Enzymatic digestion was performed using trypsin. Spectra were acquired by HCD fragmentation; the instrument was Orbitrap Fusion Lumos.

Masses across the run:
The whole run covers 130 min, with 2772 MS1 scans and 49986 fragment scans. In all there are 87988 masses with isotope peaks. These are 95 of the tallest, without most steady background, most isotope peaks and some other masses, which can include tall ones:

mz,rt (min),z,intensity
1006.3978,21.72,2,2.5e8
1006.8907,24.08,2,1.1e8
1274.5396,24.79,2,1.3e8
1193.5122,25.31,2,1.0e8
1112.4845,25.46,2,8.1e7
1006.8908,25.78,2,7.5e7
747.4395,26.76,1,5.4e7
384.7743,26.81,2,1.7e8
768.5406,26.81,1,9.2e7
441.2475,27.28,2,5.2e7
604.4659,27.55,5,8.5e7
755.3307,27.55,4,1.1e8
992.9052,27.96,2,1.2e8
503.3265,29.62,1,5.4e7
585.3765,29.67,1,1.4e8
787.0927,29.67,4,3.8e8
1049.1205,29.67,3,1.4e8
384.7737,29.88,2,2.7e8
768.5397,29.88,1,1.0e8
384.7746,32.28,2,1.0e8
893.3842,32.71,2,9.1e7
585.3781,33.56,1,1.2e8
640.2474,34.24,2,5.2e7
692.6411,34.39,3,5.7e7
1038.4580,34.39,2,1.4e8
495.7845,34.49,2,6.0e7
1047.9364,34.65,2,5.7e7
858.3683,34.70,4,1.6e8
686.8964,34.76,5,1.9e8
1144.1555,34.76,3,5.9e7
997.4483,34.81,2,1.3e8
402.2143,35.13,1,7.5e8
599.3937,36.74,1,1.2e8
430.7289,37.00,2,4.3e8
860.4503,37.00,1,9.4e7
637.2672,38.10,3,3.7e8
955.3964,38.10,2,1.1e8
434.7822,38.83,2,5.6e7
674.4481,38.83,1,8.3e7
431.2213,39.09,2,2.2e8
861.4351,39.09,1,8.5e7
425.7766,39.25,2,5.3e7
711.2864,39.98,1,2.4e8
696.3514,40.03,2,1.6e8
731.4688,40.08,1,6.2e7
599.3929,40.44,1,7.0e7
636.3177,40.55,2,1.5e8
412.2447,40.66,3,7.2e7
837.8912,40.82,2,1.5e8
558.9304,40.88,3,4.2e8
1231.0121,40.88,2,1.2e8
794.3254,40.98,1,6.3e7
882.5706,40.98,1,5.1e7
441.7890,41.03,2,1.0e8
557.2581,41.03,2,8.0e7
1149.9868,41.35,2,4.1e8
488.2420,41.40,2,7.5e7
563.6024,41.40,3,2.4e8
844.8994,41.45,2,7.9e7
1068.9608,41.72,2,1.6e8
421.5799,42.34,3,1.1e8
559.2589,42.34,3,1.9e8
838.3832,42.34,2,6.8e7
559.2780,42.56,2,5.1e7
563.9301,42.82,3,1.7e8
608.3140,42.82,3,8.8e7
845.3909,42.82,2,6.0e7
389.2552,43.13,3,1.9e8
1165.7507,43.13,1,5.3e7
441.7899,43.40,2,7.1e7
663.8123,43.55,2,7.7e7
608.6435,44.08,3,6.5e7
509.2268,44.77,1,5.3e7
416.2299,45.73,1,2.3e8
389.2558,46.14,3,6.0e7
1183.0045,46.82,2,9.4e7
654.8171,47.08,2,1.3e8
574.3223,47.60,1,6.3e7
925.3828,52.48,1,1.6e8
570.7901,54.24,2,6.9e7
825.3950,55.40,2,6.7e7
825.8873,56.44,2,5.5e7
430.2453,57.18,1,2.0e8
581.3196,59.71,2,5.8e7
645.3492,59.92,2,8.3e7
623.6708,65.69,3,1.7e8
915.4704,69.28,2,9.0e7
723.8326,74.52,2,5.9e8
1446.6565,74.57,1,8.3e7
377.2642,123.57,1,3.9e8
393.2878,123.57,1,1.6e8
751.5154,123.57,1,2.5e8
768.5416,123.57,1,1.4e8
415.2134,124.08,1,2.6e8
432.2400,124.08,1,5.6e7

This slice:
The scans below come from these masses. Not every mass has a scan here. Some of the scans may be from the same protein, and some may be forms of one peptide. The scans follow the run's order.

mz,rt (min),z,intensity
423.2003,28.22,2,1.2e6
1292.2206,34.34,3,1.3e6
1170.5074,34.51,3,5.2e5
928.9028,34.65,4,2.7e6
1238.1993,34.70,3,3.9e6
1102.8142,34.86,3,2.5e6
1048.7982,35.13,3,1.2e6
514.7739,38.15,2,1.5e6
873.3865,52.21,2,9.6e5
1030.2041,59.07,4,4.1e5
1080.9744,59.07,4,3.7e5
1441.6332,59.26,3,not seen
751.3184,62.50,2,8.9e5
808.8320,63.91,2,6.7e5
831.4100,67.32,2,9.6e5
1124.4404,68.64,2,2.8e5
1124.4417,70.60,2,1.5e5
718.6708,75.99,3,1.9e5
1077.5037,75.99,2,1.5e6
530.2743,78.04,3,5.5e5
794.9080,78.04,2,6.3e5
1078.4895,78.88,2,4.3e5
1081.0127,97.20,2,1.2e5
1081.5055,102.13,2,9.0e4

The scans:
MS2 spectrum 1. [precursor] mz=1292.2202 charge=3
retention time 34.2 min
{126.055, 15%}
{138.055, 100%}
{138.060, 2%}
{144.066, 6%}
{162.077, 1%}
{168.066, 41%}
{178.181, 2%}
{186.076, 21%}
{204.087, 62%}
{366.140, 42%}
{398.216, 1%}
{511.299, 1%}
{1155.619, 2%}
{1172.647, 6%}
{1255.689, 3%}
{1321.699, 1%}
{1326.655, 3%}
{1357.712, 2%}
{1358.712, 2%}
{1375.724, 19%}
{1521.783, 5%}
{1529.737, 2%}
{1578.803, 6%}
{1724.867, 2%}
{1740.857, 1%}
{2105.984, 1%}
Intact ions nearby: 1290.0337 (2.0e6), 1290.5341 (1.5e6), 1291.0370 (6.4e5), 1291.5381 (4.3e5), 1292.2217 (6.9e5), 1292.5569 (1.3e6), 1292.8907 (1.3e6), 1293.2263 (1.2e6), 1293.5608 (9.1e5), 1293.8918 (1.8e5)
Assigned peaks:
ion	m/z
y3 +HNK	398.216
y4 +L	511.299
HexNAc fragment oxonium	138.055
HexNAc fragment oxonium	144.066
HexNAc-2H2O oxonium	168.066
HexNAc-H2O oxonium	186.076
HexNAc oxonium	204.087
HexHexNAc oxonium	366.140
Y0	1172.647
Y1	1375.724
Y1+Fuc	1521.783
Y2	1578.803
Y2+Fuc	1724.867
Y3	1740.857
Leading candidate: LVN(HexNAc7Hex7Fuc1)STFLHNK (90%)
From: Synaptic vesicle glycoprotein 2A (Sv2a, Q9JIS5)

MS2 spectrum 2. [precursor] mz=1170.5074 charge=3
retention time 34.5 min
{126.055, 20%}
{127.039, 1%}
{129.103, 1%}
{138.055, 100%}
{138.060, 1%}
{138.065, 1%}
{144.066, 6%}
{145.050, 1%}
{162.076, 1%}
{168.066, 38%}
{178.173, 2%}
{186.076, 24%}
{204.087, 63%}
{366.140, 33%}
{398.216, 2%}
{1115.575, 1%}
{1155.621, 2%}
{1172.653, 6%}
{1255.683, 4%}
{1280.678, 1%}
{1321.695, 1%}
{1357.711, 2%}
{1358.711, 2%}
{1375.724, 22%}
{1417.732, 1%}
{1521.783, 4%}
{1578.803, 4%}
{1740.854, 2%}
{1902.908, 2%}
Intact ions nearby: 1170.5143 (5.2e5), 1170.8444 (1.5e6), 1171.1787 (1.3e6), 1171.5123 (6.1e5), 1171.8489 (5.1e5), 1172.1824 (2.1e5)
Assigned peaks: no ion series assigned
Leading candidate: unknown

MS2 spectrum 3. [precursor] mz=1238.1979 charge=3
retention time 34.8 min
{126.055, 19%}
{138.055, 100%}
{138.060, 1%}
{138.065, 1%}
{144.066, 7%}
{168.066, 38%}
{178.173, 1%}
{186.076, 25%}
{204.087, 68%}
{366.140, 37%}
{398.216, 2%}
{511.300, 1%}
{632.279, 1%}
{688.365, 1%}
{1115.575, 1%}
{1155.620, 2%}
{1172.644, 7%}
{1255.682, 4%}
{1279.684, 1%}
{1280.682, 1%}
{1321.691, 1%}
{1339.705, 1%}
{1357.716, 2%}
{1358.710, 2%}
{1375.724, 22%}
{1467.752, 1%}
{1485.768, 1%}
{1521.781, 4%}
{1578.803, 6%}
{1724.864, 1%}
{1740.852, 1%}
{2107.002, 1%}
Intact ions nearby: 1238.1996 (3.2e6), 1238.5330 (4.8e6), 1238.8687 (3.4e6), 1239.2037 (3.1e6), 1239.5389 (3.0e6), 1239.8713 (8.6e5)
Assigned peaks:
ion	m/z
y3 +HNK	398.216
y4 +L	511.300
HexNAc fragment oxonium	138.055
HexNAc fragment oxonium	144.066
HexNAc-2H2O oxonium	168.066
HexNAc-H2O oxonium	186.076
HexNAc oxonium	204.087
HexHexNAc oxonium	366.140
Y1(2+)	688.365
Y0	1172.644
Y1	1375.724
Y1+Fuc	1521.781
Y2	1578.803
Y2+Fuc	1724.864
Y3	1740.852
Leading candidate: LVN(HexNAc7Hex6Fuc1)STFLHNK (90%)
From: Synaptic vesicle glycoprotein 2A (Sv2a, Q9JIS5)

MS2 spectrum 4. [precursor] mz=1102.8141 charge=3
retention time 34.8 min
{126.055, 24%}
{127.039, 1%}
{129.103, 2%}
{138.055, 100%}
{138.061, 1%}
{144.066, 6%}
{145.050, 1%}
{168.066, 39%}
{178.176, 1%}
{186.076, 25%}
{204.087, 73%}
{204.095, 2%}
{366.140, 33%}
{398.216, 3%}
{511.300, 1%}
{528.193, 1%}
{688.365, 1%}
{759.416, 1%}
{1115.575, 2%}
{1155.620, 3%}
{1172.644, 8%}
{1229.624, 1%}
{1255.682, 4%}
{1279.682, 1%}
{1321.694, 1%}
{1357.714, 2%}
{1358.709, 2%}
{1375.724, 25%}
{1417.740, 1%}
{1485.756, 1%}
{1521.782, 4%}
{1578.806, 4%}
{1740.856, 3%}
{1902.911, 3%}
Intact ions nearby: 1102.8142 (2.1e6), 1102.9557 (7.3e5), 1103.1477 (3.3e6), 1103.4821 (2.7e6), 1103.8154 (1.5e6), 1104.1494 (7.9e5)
Assigned peaks:
ion	m/z
y3 +HNK	398.216
y4 +L	511.300
y6 +TF	759.416
y1-H2O	129.103
HexNAc fragment oxonium	138.055
HexNAc fragment oxonium	144.066
HexNAc-2H2O oxonium	168.066
HexNAc-H2O oxonium	186.076
HexNAc oxonium	204.087
HexHexNAc oxonium	366.140
Hex2HexNAc oxonium	528.193
Y1(2+)	688.365
Y0	1172.644
Y1	1375.724
Y1+Fuc	1521.782
Y2	1578.806
Y3	1740.856
Y4	1902.911
Leading candidate: LVN(HexNAc5Hex6Fuc1)STFLHNK (90%)
From: Synaptic vesicle glycoprotein 2A (Sv2a, Q9JIS5)

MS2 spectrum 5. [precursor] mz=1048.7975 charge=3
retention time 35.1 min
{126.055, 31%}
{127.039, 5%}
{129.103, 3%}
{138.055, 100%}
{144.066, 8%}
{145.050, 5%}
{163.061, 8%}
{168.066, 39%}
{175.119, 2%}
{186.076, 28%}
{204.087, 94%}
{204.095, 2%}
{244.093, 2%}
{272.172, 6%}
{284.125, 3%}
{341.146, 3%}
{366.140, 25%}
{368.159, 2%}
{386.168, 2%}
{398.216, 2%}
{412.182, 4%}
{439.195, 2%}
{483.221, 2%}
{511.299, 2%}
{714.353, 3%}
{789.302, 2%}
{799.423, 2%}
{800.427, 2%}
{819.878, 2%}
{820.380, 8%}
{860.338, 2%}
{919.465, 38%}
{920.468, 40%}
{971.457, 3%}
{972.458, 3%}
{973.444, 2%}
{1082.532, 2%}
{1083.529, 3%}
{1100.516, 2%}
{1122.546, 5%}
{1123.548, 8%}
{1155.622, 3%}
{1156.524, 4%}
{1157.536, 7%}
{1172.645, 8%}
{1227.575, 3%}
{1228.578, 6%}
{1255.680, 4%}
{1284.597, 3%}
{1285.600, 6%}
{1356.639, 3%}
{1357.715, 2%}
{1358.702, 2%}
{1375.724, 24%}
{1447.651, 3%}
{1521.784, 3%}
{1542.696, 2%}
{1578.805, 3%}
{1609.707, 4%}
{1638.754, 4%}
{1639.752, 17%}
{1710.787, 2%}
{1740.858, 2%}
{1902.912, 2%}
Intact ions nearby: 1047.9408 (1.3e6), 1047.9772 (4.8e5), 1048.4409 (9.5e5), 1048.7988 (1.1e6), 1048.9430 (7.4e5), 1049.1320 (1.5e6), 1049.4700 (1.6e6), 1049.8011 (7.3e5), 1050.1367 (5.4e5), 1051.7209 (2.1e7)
Assigned peaks:
ion	m/z
y3 +HNK	398.216
y4 +L	511.299
y1-H2O	129.103
HexNAc fragment oxonium	138.055
HexNAc fragment oxonium	144.066
HexNAc-2H2O oxonium	168.066
HexNAc-H2O oxonium	186.076
HexNAc oxonium	204.087
HexHexNAc oxonium	366.140
Y0	1172.645
Y1	1375.724
Y1+Fuc	1521.784
Y2	1578.805
Y3	1740.858
Y4	1902.912
Leading candidate: LVN(HexNAc5Hex5Fuc1)STFLHNK (90%)
From: Synaptic vesicle glycoprotein 2A (Sv2a, Q9JIS5)

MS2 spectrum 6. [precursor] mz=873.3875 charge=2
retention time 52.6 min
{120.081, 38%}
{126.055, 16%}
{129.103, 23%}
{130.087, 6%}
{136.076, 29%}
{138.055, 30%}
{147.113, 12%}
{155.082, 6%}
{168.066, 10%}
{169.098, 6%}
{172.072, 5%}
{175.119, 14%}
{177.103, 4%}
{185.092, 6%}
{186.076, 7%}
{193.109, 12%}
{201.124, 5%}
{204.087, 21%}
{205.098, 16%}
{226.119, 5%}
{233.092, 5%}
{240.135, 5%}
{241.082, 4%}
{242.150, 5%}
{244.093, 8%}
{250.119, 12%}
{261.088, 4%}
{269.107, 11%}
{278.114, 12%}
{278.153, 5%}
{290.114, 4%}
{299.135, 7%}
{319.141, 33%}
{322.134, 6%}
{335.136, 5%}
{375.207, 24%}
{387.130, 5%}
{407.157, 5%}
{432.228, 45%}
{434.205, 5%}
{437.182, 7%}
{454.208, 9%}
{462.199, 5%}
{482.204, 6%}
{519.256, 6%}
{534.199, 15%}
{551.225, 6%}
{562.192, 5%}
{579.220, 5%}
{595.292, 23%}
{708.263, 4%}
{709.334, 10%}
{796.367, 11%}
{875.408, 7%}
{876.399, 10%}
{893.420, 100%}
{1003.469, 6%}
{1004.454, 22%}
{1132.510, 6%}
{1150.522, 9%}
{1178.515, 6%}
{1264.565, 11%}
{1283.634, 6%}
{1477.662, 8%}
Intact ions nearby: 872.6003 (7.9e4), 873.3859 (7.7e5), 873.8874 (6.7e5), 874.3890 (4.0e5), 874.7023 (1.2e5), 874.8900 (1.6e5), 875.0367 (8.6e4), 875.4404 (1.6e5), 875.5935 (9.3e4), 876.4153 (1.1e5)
Assigned peaks:
ion	m/z
y1 +R	175.119
y4 +TQ(deam)N	519.256
y7 +EID	876.399
y10 +MGN	1178.515
y13 +ALD	1477.662
b2 +HM	269.107
b3-H2O	322.134
Leading candidate: HMALDMGNEIDTQ(deam)NR (45%) or HMALDMGNEIDTQN(deam)R (30%)
The fragments leave the site open.
From: Synaptosomal-associated protein 25 (Snap25, P60879), if the peptide is right

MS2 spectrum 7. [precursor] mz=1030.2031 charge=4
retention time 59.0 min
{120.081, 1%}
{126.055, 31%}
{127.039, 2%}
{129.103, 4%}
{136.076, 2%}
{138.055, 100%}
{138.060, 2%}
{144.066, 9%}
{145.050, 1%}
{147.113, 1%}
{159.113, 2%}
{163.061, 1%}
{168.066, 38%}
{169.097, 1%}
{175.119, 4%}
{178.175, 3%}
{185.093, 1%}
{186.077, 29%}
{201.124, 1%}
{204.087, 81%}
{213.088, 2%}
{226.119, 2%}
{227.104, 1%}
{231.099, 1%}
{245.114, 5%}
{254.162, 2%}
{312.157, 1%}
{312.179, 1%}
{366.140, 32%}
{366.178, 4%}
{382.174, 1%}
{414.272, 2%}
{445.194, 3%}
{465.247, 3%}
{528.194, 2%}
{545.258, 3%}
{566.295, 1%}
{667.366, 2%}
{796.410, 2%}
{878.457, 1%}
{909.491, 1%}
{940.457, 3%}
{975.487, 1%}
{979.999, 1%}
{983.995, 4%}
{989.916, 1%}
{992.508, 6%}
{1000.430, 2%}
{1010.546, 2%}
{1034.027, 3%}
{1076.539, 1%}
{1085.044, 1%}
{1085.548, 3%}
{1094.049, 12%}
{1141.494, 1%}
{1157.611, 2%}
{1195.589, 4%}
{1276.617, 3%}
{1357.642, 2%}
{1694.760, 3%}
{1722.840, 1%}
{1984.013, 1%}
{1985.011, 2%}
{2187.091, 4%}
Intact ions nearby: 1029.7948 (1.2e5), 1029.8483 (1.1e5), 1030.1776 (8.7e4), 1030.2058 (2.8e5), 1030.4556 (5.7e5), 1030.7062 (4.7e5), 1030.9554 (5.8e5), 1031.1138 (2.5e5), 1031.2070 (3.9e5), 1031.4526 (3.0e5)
Assigned peaks:
ion	m/z
y1 +R	175.119
y2 +H	312.179
y5 +NQI	667.366
y6 +E	796.410
y7 +L	909.491
y8 +T	1010.546
y9 +F	1157.611
y14(2+)	878.457
b3 +VEH	366.178
b4 +V	465.247
b5 +T	566.295
a2	201.124
HexNAc fragment oxonium	138.055
HexNAc fragment oxonium	144.066
HexNAc-2H2O oxonium	168.066
HexNAc-H2O oxonium	186.077
HexNAc oxonium	204.087
HexHexNAc oxonium	366.140
Hex2HexNAc oxonium	528.194
Y1(2+)	1094.049
Y2(2+)	1195.589
Y3(2+)	1276.617
Y4(2+)	1357.642
Y0	1984.013
Y1	2187.091
imm. F	120.081
Y0 isotope	1985.011
Leading candidate: VEHVTFN(HexNAc5Hex6Fuc1)FTLENQIHR (90%)
From: Synaptic vesicle glycoprotein 2A (Sv2a, Q9JIS5)

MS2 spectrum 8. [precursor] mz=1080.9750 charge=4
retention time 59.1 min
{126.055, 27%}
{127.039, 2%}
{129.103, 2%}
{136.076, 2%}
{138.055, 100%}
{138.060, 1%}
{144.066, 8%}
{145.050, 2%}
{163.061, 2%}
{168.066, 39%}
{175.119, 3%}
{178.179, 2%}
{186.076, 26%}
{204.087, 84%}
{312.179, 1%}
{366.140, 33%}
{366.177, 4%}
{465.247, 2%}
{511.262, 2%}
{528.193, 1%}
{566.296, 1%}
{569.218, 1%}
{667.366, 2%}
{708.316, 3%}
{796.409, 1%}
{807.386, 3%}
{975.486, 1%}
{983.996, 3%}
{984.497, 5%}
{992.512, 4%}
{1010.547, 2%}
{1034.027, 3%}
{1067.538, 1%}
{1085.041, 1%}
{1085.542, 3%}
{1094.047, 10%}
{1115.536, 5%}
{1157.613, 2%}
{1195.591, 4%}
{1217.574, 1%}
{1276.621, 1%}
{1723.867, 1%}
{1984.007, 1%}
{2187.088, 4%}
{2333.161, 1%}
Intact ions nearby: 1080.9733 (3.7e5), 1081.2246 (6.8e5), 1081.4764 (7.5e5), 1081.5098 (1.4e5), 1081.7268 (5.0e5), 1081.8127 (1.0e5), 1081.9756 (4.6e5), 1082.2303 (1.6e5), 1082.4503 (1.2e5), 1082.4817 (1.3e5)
Assigned peaks:
ion	m/z
y1 +R	175.119
y2 +H	312.179
y5 +NQI	667.366
y6 +E	796.409
y8 +TL	1010.547
y9 +F	1157.613
b3 +VEH	366.177
b4 +V	465.247
b5 +T	566.296
HexNAc fragment oxonium	138.055
HexNAc fragment oxonium	144.066
HexNAc-2H2O oxonium	168.066
HexNAc-H2O oxonium	186.076
HexNAc oxonium	204.087
HexHexNAc oxonium	366.140
Hex2HexNAc oxonium	528.193
Y1(2+)	1094.047
Y2(2+)	1195.591
Y3(2+)	1276.621
Y0	1984.007
Y1	2187.088
Y1+Fuc	2333.161
Leading candidate: VEHVTFN(HexNAc6Hex6Fuc1)FTLENQIHR (90%)
From: Synaptic vesicle glycoprotein 2A (Sv2a, Q9JIS5)

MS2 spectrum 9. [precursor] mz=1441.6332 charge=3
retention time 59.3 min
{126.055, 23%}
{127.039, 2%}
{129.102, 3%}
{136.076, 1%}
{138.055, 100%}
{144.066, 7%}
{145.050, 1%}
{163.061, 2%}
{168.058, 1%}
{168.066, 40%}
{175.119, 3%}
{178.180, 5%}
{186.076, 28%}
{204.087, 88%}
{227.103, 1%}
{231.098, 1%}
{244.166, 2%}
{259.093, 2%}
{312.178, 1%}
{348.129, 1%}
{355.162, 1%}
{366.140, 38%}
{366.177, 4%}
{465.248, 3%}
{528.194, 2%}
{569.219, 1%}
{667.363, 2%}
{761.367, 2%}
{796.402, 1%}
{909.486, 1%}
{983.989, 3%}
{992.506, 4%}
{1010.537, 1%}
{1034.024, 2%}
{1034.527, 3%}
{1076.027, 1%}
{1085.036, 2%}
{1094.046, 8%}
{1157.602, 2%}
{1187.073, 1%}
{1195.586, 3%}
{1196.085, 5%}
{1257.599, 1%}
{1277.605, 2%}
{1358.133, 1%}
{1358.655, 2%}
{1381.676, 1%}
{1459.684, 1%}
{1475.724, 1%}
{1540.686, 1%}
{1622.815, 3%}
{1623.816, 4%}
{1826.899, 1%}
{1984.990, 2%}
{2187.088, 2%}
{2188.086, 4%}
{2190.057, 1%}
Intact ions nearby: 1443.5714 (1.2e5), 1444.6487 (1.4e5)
Assigned peaks:
ion	m/z
y1 +R	175.119
y2 +H	312.178
y5 +NQI	667.363
y6 +E	796.402
y7 +L	909.486
y8 +T	1010.537
y9 +F	1157.602
b3 +VEH	366.177
b4 +V	465.248
HexNAc fragment oxonium	138.055
HexNAc fragment oxonium	144.066
HexNAc-2H2O oxonium	168.066
HexNAc-H2O oxonium	186.076
HexNAc oxonium	204.087
HexHexNAc oxonium	366.140
Hex2HexNAc oxonium	528.194
Y0(2+)	992.506
Y1(2+)	1094.046
Y2(2+)	1195.586
Y1	2187.088
Y2(2+) isotope	1196.085
Y1 isotope	2188.086
Leading candidate: VEHVTFNFTLENQIHR, glycosylated (about 2337 Da of glycan, composition uncertain), taking the precursor as the M+2 isotope peak (90%)
From: Synaptic vesicle glycoprotein 2A (Sv2a, Q9JIS5)

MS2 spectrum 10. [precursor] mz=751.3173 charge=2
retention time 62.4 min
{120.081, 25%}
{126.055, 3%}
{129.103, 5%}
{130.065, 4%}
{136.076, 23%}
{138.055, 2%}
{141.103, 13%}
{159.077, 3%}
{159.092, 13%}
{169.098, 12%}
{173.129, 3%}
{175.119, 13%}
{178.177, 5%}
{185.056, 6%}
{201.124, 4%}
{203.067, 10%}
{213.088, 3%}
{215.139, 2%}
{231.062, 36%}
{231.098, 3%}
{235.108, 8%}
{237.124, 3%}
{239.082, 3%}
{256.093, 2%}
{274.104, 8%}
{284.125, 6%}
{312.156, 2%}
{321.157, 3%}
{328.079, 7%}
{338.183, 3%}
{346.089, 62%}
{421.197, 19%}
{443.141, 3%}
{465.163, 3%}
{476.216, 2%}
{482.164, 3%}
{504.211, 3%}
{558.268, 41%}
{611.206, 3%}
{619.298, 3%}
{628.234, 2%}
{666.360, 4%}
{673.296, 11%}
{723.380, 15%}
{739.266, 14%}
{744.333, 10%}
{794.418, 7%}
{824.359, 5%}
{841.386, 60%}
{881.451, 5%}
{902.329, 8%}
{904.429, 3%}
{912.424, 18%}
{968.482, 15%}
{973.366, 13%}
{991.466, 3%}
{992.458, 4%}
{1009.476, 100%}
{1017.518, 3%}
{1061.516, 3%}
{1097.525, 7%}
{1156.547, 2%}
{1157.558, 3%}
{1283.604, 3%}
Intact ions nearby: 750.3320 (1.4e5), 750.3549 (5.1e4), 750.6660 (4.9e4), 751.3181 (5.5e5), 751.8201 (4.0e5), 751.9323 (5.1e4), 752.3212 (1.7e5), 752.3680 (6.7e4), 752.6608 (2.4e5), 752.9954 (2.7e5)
Assigned peaks:
ion	m/z
y1 +R	175.119
y2 +Y	338.183
y4 +GY	558.268
y5 +D	673.296
y6 +A	744.333
y7 +P	841.386
y7(2+)	421.197
y8 +A	912.424
y9 +P	1009.476
y10 +F	1156.547
b2 +DD	231.062
b3 +D	346.089
y2-NH3	321.157
y7-NH3	824.359
y9-H2O	991.466
y9-NH3	992.458
b3-H2O	328.079
a2	203.067
int. PA-CO	141.103
int. PA	169.098
int. PAD	284.125
int. PADGY	504.211
imm. F	120.081
imm. Y	136.076
y10 isotope	1157.558
Leading candidate: DDDFPAPADGYYR (99%)
From: Synaptic vesicle glycoprotein 2A (Sv2a, Q9JIS5)

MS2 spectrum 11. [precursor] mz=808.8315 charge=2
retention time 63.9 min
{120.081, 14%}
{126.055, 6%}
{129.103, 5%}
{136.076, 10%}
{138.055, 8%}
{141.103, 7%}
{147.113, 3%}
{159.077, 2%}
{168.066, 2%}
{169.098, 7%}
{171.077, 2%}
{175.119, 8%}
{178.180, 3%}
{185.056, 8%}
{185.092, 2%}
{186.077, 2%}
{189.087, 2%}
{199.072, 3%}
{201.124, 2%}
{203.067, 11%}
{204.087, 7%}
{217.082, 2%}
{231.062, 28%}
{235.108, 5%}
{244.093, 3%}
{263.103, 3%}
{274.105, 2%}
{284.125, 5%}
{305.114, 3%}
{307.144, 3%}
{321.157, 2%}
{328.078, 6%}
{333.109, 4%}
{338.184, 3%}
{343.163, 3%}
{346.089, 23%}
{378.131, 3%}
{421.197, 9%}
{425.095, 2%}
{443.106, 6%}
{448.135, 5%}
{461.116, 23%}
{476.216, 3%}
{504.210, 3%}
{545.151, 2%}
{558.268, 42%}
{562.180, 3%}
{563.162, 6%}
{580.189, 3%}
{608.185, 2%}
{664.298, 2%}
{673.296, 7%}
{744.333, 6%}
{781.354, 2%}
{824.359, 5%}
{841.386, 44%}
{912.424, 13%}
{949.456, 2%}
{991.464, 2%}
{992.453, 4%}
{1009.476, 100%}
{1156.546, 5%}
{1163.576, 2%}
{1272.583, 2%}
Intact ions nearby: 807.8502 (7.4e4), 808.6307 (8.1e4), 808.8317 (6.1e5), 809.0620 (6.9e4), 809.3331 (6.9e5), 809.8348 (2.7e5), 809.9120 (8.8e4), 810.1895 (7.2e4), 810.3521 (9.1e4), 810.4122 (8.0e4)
Relative to scan 10, this peptide measures about 115.03 Da heavier. Recurring here: that scan's y4, y5, y6, y7, y7(2+), y8, y9 and y10.
Assigned peaks:
ion	m/z
y1 +R	175.119
y2 +Y	338.184
y4 +GY	558.268
y5 +D	673.296
y6 +A	744.333
y7 +P	841.386
y7(2+)	421.197
y8 +A	912.424
y9 +P	1009.476
y10 +F	1156.546
b2 +DD	231.062
b3 +D	346.089
b4 +D	461.116
b5 +F	608.185
y2-NH3	321.157
y7-NH3	824.359
y9-H2O	991.464
y9-NH3	992.453
b3-H2O	328.078
b4-H2O	443.106
a2	203.067
a5	580.189
int. PA-CO	141.103
int. PA	169.098
int. DF-CO	235.108
int. ADG	244.093
int. DF	263.103
int. PAD	284.125
int. DDF	378.131
int. PADGY	504.210
imm. F	120.081
imm. Y	136.076
Leading candidate: DDDDFPAPADGYYR (99%)
From: Synaptic vesicle glycoprotein 2A (Sv2a, Q9JIS5)

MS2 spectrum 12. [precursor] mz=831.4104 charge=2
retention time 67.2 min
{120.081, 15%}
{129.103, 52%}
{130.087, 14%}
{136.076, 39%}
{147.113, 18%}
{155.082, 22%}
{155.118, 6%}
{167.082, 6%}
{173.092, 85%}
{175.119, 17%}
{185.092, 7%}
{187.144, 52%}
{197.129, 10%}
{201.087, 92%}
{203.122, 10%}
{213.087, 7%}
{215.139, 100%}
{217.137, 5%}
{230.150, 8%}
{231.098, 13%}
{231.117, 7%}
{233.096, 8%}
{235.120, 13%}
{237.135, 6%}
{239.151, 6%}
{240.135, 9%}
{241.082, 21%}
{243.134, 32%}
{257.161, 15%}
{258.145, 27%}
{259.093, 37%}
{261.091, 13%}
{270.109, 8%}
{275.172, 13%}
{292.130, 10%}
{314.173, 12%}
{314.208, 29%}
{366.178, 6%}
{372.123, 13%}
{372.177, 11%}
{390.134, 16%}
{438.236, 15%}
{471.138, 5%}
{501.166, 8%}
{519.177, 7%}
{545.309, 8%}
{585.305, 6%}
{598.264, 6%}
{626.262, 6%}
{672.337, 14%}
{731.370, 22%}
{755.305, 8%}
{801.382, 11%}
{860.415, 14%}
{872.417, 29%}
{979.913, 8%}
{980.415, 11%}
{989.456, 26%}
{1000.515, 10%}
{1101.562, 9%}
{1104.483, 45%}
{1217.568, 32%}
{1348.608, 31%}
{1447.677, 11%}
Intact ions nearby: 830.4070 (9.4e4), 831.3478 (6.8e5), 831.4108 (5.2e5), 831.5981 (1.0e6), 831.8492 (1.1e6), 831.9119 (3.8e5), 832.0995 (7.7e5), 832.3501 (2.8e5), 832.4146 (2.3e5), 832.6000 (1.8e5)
Assigned peaks:
ion	m/z
y1 +R	175.119
y4 +QLE	545.309
y6 +GE	731.370
y7 +Q(deam)	860.415
y8 +E	989.456
y9 +D	1104.483
y10 +L	1217.568
y11 +M	1348.608
y12 +V	1447.677
b2 +TL	215.139
b3 +V	314.208
b2-H2O	197.129
a2	187.144
Leading candidate: TLVMLDEQ(deam)GEQLER (99%)
From: Synaptosomal-associated protein 25 (Snap25, P60879)

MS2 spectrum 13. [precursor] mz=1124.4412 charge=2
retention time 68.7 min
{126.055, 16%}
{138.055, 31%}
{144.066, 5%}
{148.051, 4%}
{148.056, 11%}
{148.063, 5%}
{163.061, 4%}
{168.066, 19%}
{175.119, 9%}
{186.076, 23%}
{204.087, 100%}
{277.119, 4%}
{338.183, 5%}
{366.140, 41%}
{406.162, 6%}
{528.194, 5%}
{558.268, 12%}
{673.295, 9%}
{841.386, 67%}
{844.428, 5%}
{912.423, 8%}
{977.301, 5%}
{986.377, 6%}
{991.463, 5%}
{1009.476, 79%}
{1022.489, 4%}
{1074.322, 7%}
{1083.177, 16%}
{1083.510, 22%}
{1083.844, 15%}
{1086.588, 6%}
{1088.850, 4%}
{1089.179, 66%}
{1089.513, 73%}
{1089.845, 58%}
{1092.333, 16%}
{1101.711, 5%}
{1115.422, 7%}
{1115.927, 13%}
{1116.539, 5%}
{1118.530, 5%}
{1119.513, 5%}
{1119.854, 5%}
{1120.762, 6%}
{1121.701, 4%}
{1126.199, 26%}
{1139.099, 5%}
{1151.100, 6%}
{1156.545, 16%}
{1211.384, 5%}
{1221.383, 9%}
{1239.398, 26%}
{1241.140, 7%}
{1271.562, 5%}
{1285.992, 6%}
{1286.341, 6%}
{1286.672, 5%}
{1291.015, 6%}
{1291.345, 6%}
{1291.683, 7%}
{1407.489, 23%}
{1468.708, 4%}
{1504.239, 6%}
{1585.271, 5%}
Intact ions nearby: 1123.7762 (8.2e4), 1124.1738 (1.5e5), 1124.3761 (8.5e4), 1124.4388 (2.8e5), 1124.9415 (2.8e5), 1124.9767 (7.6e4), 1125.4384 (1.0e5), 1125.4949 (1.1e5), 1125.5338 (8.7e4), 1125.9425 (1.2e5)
Assigned peaks:
ion	m/z
y1 +R	175.119
y2 +Y	338.183
y4 +GY	558.268
y5 +D	673.295
y7 +PA	841.386
y8 +A	912.423
y9 +P	1009.476
y10 +F	1156.545
y11 +D	1271.562
y17(2+)	986.377
b2 +FE	277.119
b3 +E	406.162
b8	977.301
b9 +D	1092.333
b10 +F	1239.398
b12 +PA	1407.489
y9-H2O	991.463
b9-H2O	1074.322
b10-H2O	1221.383
precursor-H2O(2+)	1115.422
precursor-NH3(2+)	1115.927
Leading candidate: FEEEDDD(-h2o)DDFPAPADGYYR (20%) or FEEED(-h2o)DDDDFPAPADGYYR (20%) or FEEEDD(-h2o)DDDFPAPADGYYR (20%) or FEEEDDDD(-h2o)DFPAPADGYYR (20%)
The fragments leave the site open.
From: Synaptic vesicle glycoprotein 2A (Sv2a, Q9JIS5), if the peptide is right

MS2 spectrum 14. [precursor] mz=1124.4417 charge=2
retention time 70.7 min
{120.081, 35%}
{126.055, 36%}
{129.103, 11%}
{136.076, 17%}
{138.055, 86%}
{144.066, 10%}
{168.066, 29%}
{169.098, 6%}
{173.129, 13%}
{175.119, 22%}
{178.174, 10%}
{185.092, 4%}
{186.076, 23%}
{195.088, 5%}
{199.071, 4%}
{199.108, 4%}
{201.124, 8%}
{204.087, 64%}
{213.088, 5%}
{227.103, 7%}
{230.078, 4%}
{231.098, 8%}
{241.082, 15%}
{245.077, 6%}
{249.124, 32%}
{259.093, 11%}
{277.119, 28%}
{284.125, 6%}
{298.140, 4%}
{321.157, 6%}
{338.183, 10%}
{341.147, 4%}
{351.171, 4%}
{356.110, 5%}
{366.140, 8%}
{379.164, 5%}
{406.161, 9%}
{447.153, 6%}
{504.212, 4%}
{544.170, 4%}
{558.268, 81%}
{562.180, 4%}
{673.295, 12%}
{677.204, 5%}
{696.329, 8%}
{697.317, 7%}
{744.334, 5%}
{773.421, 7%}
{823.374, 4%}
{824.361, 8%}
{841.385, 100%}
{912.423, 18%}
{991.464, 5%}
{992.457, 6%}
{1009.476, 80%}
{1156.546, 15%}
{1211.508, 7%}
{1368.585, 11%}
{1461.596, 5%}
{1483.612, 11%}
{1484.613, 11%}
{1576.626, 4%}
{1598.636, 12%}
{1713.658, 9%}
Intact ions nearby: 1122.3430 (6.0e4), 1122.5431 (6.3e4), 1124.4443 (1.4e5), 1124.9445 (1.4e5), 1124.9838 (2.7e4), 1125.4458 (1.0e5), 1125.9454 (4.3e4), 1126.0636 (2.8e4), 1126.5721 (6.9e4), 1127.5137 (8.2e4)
Assigned peaks:
ion	m/z
y1 +R	175.119
y2 +Y	338.183
y4 +GY	558.268
y5 +D	673.295
y6 +A	744.334
y7 +P	841.385
y8 +A	912.423
y9 +P	1009.476
y10 +F	1156.546
y12 +D(-h2o)D	1368.585
y13 +D	1483.612
y14 +D	1598.636
y15 +D	1713.658
b2 +FE	277.119
b3 +E	406.161
y2-NH3	321.157
y7-H2O	823.374
y7-NH3	824.361
y9-H2O	991.464
y9-NH3	992.457
a2	249.124
int. PA	169.098
int. EE-CO	231.098
int. EE-H2O	241.082
int. ED	245.077
int. EE	259.093
int. PAD	284.125
int. PADG	341.147
int. PADGY	504.212
imm. F	120.081
imm. Y	136.076
y13 isotope	1484.613
Leading candidate: FEEEDDDD(-h2o)DFPAPADGYYR (40%) or FEEEDDDDD(-h2o)FPAPADGYYR (40%)
The fragments leave the site open.
From: Synaptic vesicle glycoprotein 2A (Sv2a, Q9JIS5)

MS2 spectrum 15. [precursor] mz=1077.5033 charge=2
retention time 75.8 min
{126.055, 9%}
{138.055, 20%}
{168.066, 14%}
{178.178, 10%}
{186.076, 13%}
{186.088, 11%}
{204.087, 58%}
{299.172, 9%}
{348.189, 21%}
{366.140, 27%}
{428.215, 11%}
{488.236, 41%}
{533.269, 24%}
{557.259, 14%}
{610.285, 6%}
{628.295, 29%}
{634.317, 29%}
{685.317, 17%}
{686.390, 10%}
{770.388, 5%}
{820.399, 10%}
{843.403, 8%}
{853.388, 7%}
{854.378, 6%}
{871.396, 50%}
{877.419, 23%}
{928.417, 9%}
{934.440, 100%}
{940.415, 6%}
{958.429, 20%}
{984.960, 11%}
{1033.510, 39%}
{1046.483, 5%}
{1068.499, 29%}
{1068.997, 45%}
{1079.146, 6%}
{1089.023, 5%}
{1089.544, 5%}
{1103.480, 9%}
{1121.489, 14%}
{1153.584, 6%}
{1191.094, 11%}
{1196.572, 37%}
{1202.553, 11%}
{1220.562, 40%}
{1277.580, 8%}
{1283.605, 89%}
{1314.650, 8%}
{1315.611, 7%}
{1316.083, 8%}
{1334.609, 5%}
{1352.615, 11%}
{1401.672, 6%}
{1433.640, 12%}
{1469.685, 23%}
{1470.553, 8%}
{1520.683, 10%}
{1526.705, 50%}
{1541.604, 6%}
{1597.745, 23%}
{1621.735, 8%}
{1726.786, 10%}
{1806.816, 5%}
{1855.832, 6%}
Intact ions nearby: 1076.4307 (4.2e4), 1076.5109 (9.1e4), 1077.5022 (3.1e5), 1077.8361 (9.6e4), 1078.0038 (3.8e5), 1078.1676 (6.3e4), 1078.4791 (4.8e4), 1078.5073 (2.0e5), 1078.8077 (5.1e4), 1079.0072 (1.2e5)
Assigned peaks:
ion	m/z
y4	348.189
y6 +GQ	533.269
y7 +T	634.317
y8 +W	820.399
y9 +G	877.419
y10 +G	934.440
y11 +V	1033.510
y12 +Y	1196.572
y13 +S	1283.605
y14 +W	1469.685
y15 +G	1526.705
y16 +A	1597.745
y17 +E	1726.786
y18 +E	1855.832
y18(2+)	928.417
y19(2+) +I	984.960
b2 +GQ	186.088
b3 +I	299.172
b4 +E	428.215
b5 +E	557.259
b6 +A	628.295
b7 +G	685.317
b8 +W	871.396
b9 +S	958.429
b10 +Y	1121.489
b11 +V	1220.562
b12 +G	1277.580
b13 +G	1334.609
b14 +W	1520.683
b15 +T	1621.735
b17 +GQ	1806.816
b6-H2O	610.285
b8-H2O	853.388
b9-H2O	940.415
b10-H2O	1103.480
b11-H2O	1202.553
a8	843.403
precursor-H2O(2+)	1068.499
precursor-NH3(2+)	1068.997
Leading candidate: GQIEEAGWSYVGGWTGQGGSK (99%)
From: ATP-dependent 6-phosphofructokinase, muscle type (Pfkm, P47857)

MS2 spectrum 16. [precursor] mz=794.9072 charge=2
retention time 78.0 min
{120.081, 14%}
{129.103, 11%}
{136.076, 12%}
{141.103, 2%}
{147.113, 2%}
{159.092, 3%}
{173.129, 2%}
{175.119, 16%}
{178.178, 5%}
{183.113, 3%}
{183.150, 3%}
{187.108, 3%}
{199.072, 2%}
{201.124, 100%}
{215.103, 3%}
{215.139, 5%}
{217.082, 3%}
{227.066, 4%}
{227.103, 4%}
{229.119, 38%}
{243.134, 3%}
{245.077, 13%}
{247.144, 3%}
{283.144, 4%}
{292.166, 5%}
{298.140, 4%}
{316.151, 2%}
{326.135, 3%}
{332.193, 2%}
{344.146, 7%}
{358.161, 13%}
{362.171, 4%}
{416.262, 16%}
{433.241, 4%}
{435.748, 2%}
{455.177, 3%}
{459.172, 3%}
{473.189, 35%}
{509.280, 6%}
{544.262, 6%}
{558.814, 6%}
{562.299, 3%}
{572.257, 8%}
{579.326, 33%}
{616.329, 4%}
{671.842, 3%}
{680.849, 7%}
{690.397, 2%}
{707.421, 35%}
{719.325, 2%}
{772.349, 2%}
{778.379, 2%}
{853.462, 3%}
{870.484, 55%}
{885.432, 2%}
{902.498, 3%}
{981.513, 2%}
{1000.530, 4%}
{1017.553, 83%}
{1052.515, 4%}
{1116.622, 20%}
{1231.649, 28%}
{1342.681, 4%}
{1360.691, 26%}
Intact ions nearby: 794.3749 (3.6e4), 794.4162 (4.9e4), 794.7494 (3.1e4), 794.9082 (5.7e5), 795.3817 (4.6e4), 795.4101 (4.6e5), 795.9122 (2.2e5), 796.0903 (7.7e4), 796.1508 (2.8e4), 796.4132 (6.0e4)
Assigned peaks:
ion	m/z
y1 +R	175.119
y4 +GAI	416.262
y5 +Y	579.326
y6 +K	707.421
y7 +Y	870.484
y7(2+)	435.748
y8 +F	1017.553
y8(2+)	509.280
y9 +V	1116.622
y9(2+)	558.814
y10 +D	1231.649
y10(2+)	616.329
y11 +E	1360.691
y11(2+)	680.849
b2 +DI	229.119
b3 +E	358.161
b4 +D	473.189
b5 +V	572.257
b6 +F	719.325
y5-NH3	562.299
y6-NH3	690.397
y7-NH3	853.462
y8-NH3	1000.530
y11-H2O	1342.681
y11-H2O(2+)	671.842
b4-H2O	455.177
a2	201.124
a5	544.262
int. DV-CO	187.108
int. DV	215.103
int. IE-CO	215.139
int. ED-CO	217.082
int. ED-H2O	227.066
int. IE	243.134
int. ED	245.077
int. VF	247.144
int. YK	292.166
int. EDV-H2O	326.135
int. EDV	344.146
int. DVF	362.171
imm. F	120.081
imm. Y	136.076
Leading candidate: DIEDVFYKYGAIR (99%)
From: Serine/arginine-rich splicing factor 1 (Srsf1, Q6PDM2)

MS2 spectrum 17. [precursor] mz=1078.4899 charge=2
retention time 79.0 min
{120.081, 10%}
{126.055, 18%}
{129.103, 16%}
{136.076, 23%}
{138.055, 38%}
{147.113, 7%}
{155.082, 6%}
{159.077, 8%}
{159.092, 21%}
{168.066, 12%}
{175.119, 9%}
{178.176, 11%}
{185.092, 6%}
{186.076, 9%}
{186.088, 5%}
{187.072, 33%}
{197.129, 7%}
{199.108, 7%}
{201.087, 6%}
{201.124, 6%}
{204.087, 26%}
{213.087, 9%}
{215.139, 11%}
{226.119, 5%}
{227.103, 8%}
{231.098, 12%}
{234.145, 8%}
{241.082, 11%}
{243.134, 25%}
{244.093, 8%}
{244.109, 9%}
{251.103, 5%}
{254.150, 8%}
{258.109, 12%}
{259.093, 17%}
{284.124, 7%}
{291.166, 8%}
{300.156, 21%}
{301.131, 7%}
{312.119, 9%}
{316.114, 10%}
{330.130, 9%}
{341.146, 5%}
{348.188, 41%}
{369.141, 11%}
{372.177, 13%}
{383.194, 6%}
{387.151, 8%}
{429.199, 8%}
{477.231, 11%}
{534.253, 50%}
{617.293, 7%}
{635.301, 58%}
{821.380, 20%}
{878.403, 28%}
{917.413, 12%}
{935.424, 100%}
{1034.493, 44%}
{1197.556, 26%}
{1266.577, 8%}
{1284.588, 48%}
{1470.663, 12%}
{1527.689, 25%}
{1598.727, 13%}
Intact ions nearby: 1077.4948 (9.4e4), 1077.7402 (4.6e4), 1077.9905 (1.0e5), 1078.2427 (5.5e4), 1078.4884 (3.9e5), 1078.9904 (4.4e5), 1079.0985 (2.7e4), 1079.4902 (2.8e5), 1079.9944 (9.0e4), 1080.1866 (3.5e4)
Assigned peaks:
ion	m/z
y1 +K	147.113
y2 +S	234.145
y3 +G	291.166
y4 +G	348.188
y5 +Q(deam)	477.231
y6 +G	534.253
y7 +T	635.301
y8 +W	821.380
y9 +G	878.403
y10 +G	935.424
y11 +V	1034.493
y12 +Y	1197.556
y13 +S	1284.588
y14 +W	1470.663
y15 +G	1527.689
y16 +A	1598.727
b2 +GQ(deam)	187.072
b3 +I	300.156
b4 +E	429.199
y1-H2O	129.103
y7-H2O	617.293
y10-H2O	917.413
y13-H2O	1266.577
a2	159.077
int. EA	201.087
int. Q(deam)I-CO	215.139
int. EE-CO	231.098
int. EE-H2O	241.082
int. Q(deam)I	243.134
int. GQ(deam)G	244.093
int. GW	244.109
int. SY	251.103
int. EAG	258.109
int. EE	259.093
int. GGW	301.131
int. EEA-H2O	312.119
int. EEA	330.130
int. Q(deam)IE	372.177
int. EEAG	387.151
imm. Y	136.076
imm. W	159.092
Leading candidate: GQ(deam)IEEAGWSYVGGWTGQ(deam)GGSK (98%)
From: ATP-dependent 6-phosphofructokinase, muscle type (Pfkm, P47857)

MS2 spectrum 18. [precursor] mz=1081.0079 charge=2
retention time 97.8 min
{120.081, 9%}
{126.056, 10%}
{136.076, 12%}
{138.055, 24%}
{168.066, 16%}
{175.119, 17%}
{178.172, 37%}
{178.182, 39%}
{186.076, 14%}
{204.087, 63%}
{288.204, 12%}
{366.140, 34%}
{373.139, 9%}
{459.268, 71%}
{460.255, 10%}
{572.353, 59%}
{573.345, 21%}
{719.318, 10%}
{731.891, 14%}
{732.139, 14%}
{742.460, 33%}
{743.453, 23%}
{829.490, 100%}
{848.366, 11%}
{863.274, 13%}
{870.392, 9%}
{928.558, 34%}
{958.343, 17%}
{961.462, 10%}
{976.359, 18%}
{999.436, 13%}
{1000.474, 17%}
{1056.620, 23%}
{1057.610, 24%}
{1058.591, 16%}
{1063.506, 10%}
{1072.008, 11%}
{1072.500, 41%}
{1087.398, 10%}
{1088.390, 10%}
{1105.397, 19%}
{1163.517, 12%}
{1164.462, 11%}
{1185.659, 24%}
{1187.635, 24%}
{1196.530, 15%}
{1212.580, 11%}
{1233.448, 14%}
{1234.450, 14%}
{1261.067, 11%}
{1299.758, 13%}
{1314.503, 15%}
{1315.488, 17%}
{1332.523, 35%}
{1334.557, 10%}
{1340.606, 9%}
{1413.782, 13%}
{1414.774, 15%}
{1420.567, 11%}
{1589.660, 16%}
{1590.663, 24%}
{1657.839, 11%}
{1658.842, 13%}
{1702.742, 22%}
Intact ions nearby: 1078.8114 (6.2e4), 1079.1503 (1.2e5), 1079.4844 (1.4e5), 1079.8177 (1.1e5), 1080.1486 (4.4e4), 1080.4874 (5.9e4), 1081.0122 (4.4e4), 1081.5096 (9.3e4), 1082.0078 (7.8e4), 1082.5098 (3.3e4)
Assigned peaks:
ion	m/z
y1 +R	175.119
y2 +L	288.204
y4 +GN	459.268
y5 +I	572.353
y7 +GI	742.460
y8 +S	829.490
y9 +V	928.558
y10 +Q	1056.620
y11 +E	1185.659
y13 +N(deam)L	1413.782
y15 +DE	1657.839
b3 +ENE	373.139
b7	863.274
b8 +L	976.359
b9 +E	1105.397
b10 +Q	1233.448
b11 +V	1332.523
b14 +SGI	1589.660
b15 +I	1702.742
b8-H2O	958.343
b9-H2O	1087.398
b11-H2O	1314.503
b11-NH3	1315.488
precursor-H2O(2+)	1072.008
precursor-NH3(2+)	1072.500
b10 isotope	1234.450
y13 isotope	1414.774
b14 isotope	1590.663
y15 isotope	1658.842
Leading candidate: ENEMDEN(deam)LEQVSGIIGNLR (99%)
From: Synaptosomal-associated protein 25 (Snap25, P60879)

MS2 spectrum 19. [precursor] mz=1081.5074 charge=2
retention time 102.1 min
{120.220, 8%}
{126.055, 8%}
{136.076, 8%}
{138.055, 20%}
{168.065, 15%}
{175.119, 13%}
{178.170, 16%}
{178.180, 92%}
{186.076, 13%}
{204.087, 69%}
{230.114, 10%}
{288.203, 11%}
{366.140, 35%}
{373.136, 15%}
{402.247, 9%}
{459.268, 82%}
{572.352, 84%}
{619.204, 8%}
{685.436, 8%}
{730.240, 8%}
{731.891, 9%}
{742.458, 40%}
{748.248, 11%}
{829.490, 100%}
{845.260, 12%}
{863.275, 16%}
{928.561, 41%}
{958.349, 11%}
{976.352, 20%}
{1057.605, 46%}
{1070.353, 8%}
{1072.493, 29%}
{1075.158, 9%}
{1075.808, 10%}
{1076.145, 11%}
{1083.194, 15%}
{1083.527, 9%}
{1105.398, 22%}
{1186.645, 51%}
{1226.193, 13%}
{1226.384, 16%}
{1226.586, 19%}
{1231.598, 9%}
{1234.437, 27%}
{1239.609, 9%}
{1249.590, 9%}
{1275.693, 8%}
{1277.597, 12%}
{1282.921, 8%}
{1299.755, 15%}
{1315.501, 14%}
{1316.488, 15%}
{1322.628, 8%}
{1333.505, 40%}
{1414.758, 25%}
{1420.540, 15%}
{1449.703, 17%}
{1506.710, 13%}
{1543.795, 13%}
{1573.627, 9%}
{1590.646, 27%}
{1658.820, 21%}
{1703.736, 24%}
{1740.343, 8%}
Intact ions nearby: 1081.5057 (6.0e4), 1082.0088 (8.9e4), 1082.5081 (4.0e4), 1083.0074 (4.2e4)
Relative to scan 18, this peptide measures about 1.00 Da heavier. Recurring here: scan 18's b9, y1, y2, y4, y5, y7, y8 and y9. Moved by the same mass: that scan's b10 to 1234.437, b11 to 1333.505, b14 to 1590.646, b15 to 1703.736, y10 to 1057.605.
Assigned peaks:
ion	m/z
y1 +R	175.119
y2 +L	288.203
y3 +N	402.247
y4 +G	459.268
y5 +I	572.352
y6 +I	685.436
y7 +G	742.458
y8 +S	829.490
y9 +V	928.561
y10 +Q(deam)	1057.605
y11 +E	1186.645
y13 +N(deam)L	1414.758
y14 +E	1543.795
y15 +D	1658.820
b3 +ENE	373.136
b5 +MD	619.204
b6 +E	748.248
b7 +N(deam)	863.275
b8 +L	976.352
b9 +E	1105.398
b10 +Q(deam)	1234.437
b11 +V	1333.505
b12 +S	1420.540
b14 +GI	1590.646
b15 +I	1703.736
b6-H2O	730.240
b7-H2O	845.260
b8-H2O	958.349
b11-H2O	1315.501
b11-NH3	1316.488
b14-NH3	1573.627
precursor-H2O(2+)	1072.493
Leading candidate: ENEMDEN(deam)LEQ(deam)VSGIIGNLR (99%)
From: Synaptosomal-associated protein 25 (Snap25, P60879)

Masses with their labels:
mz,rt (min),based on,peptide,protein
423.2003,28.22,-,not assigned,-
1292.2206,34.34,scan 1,LVN(HexNAc7Hex7Fuc1)STFLHNK,Sv2a
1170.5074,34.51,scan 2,not assigned,-
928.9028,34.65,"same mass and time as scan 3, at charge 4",LVN(HexNAc7Hex6Fuc1)STFLHNK,Sv2a
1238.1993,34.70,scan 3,LVN(HexNAc7Hex6Fuc1)STFLHNK,Sv2a
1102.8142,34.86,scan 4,LVN(HexNAc5Hex6Fuc1)STFLHNK,Sv2a
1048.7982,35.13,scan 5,LVN(HexNAc5Hex5Fuc1)STFLHNK,Sv2a
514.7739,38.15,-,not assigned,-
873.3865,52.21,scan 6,HMALDMGNEIDTQ(deam)NR (only a guess),"Snap25, if the peptide is right"
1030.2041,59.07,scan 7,VEHVTFN(HexNAc5Hex6Fuc1)FTLENQIHR,Sv2a
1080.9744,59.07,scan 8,VEHVTFN(HexNAc6Hex6Fuc1)FTLENQIHR,Sv2a
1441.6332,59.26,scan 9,"VEHVTFNFTLENQIHR with an N-glycan of about 2337 Da, composition not settled, taking the precursor as the M+2 isotope peak",Sv2a
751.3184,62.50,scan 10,DDDFPAPADGYYR,Sv2a
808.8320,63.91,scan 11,DDDDFPAPADGYYR,Sv2a
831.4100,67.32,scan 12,TLVMLDEQ(deam)GEQLER,Snap25
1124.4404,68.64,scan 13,FEEEDDD(-h2o)DDFPAPADGYYR (only a guess),"Sv2a, if the peptide is right"
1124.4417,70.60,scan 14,FEEEDDDD(-h2o)DFPAPADGYYR (site uncertain),Sv2a
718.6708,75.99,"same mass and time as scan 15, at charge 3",GQIEEAGWSYVGGWTGQGGSK,Pfkm
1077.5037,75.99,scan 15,GQIEEAGWSYVGGWTGQGGSK,Pfkm
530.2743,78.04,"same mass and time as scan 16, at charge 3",DIEDVFYKYGAIR,Srsf1
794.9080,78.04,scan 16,DIEDVFYKYGAIR,Srsf1
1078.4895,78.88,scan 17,GQ(deam)IEEAGWSYVGGWTGQ(deam)GGSK,Pfkm
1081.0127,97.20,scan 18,ENEMDEN(deam)LEQVSGIIGNLR,Snap25
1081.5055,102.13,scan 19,ENEMDEN(deam)LEQ(deam)VSGIIGNLR,Snap25

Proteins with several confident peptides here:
- Scans 1, 3, 4, 5, 7, 8, 9, 10, 11 and 14: 5 peptides of Synaptic vesicle glycoprotein 2A (Sv2a, Q9JIS5). These scans cover residues 49-67, 492-507 and 571-580 of its 742 residues. Scan 13 may belong here too.
- Scans 12, 18 and 19: 2 peptides of Synaptosomal-associated protein 25 (Snap25, P60879). These scans cover residues 46-59 and 143-161 of its 206 residues. Scan 6 may belong here too.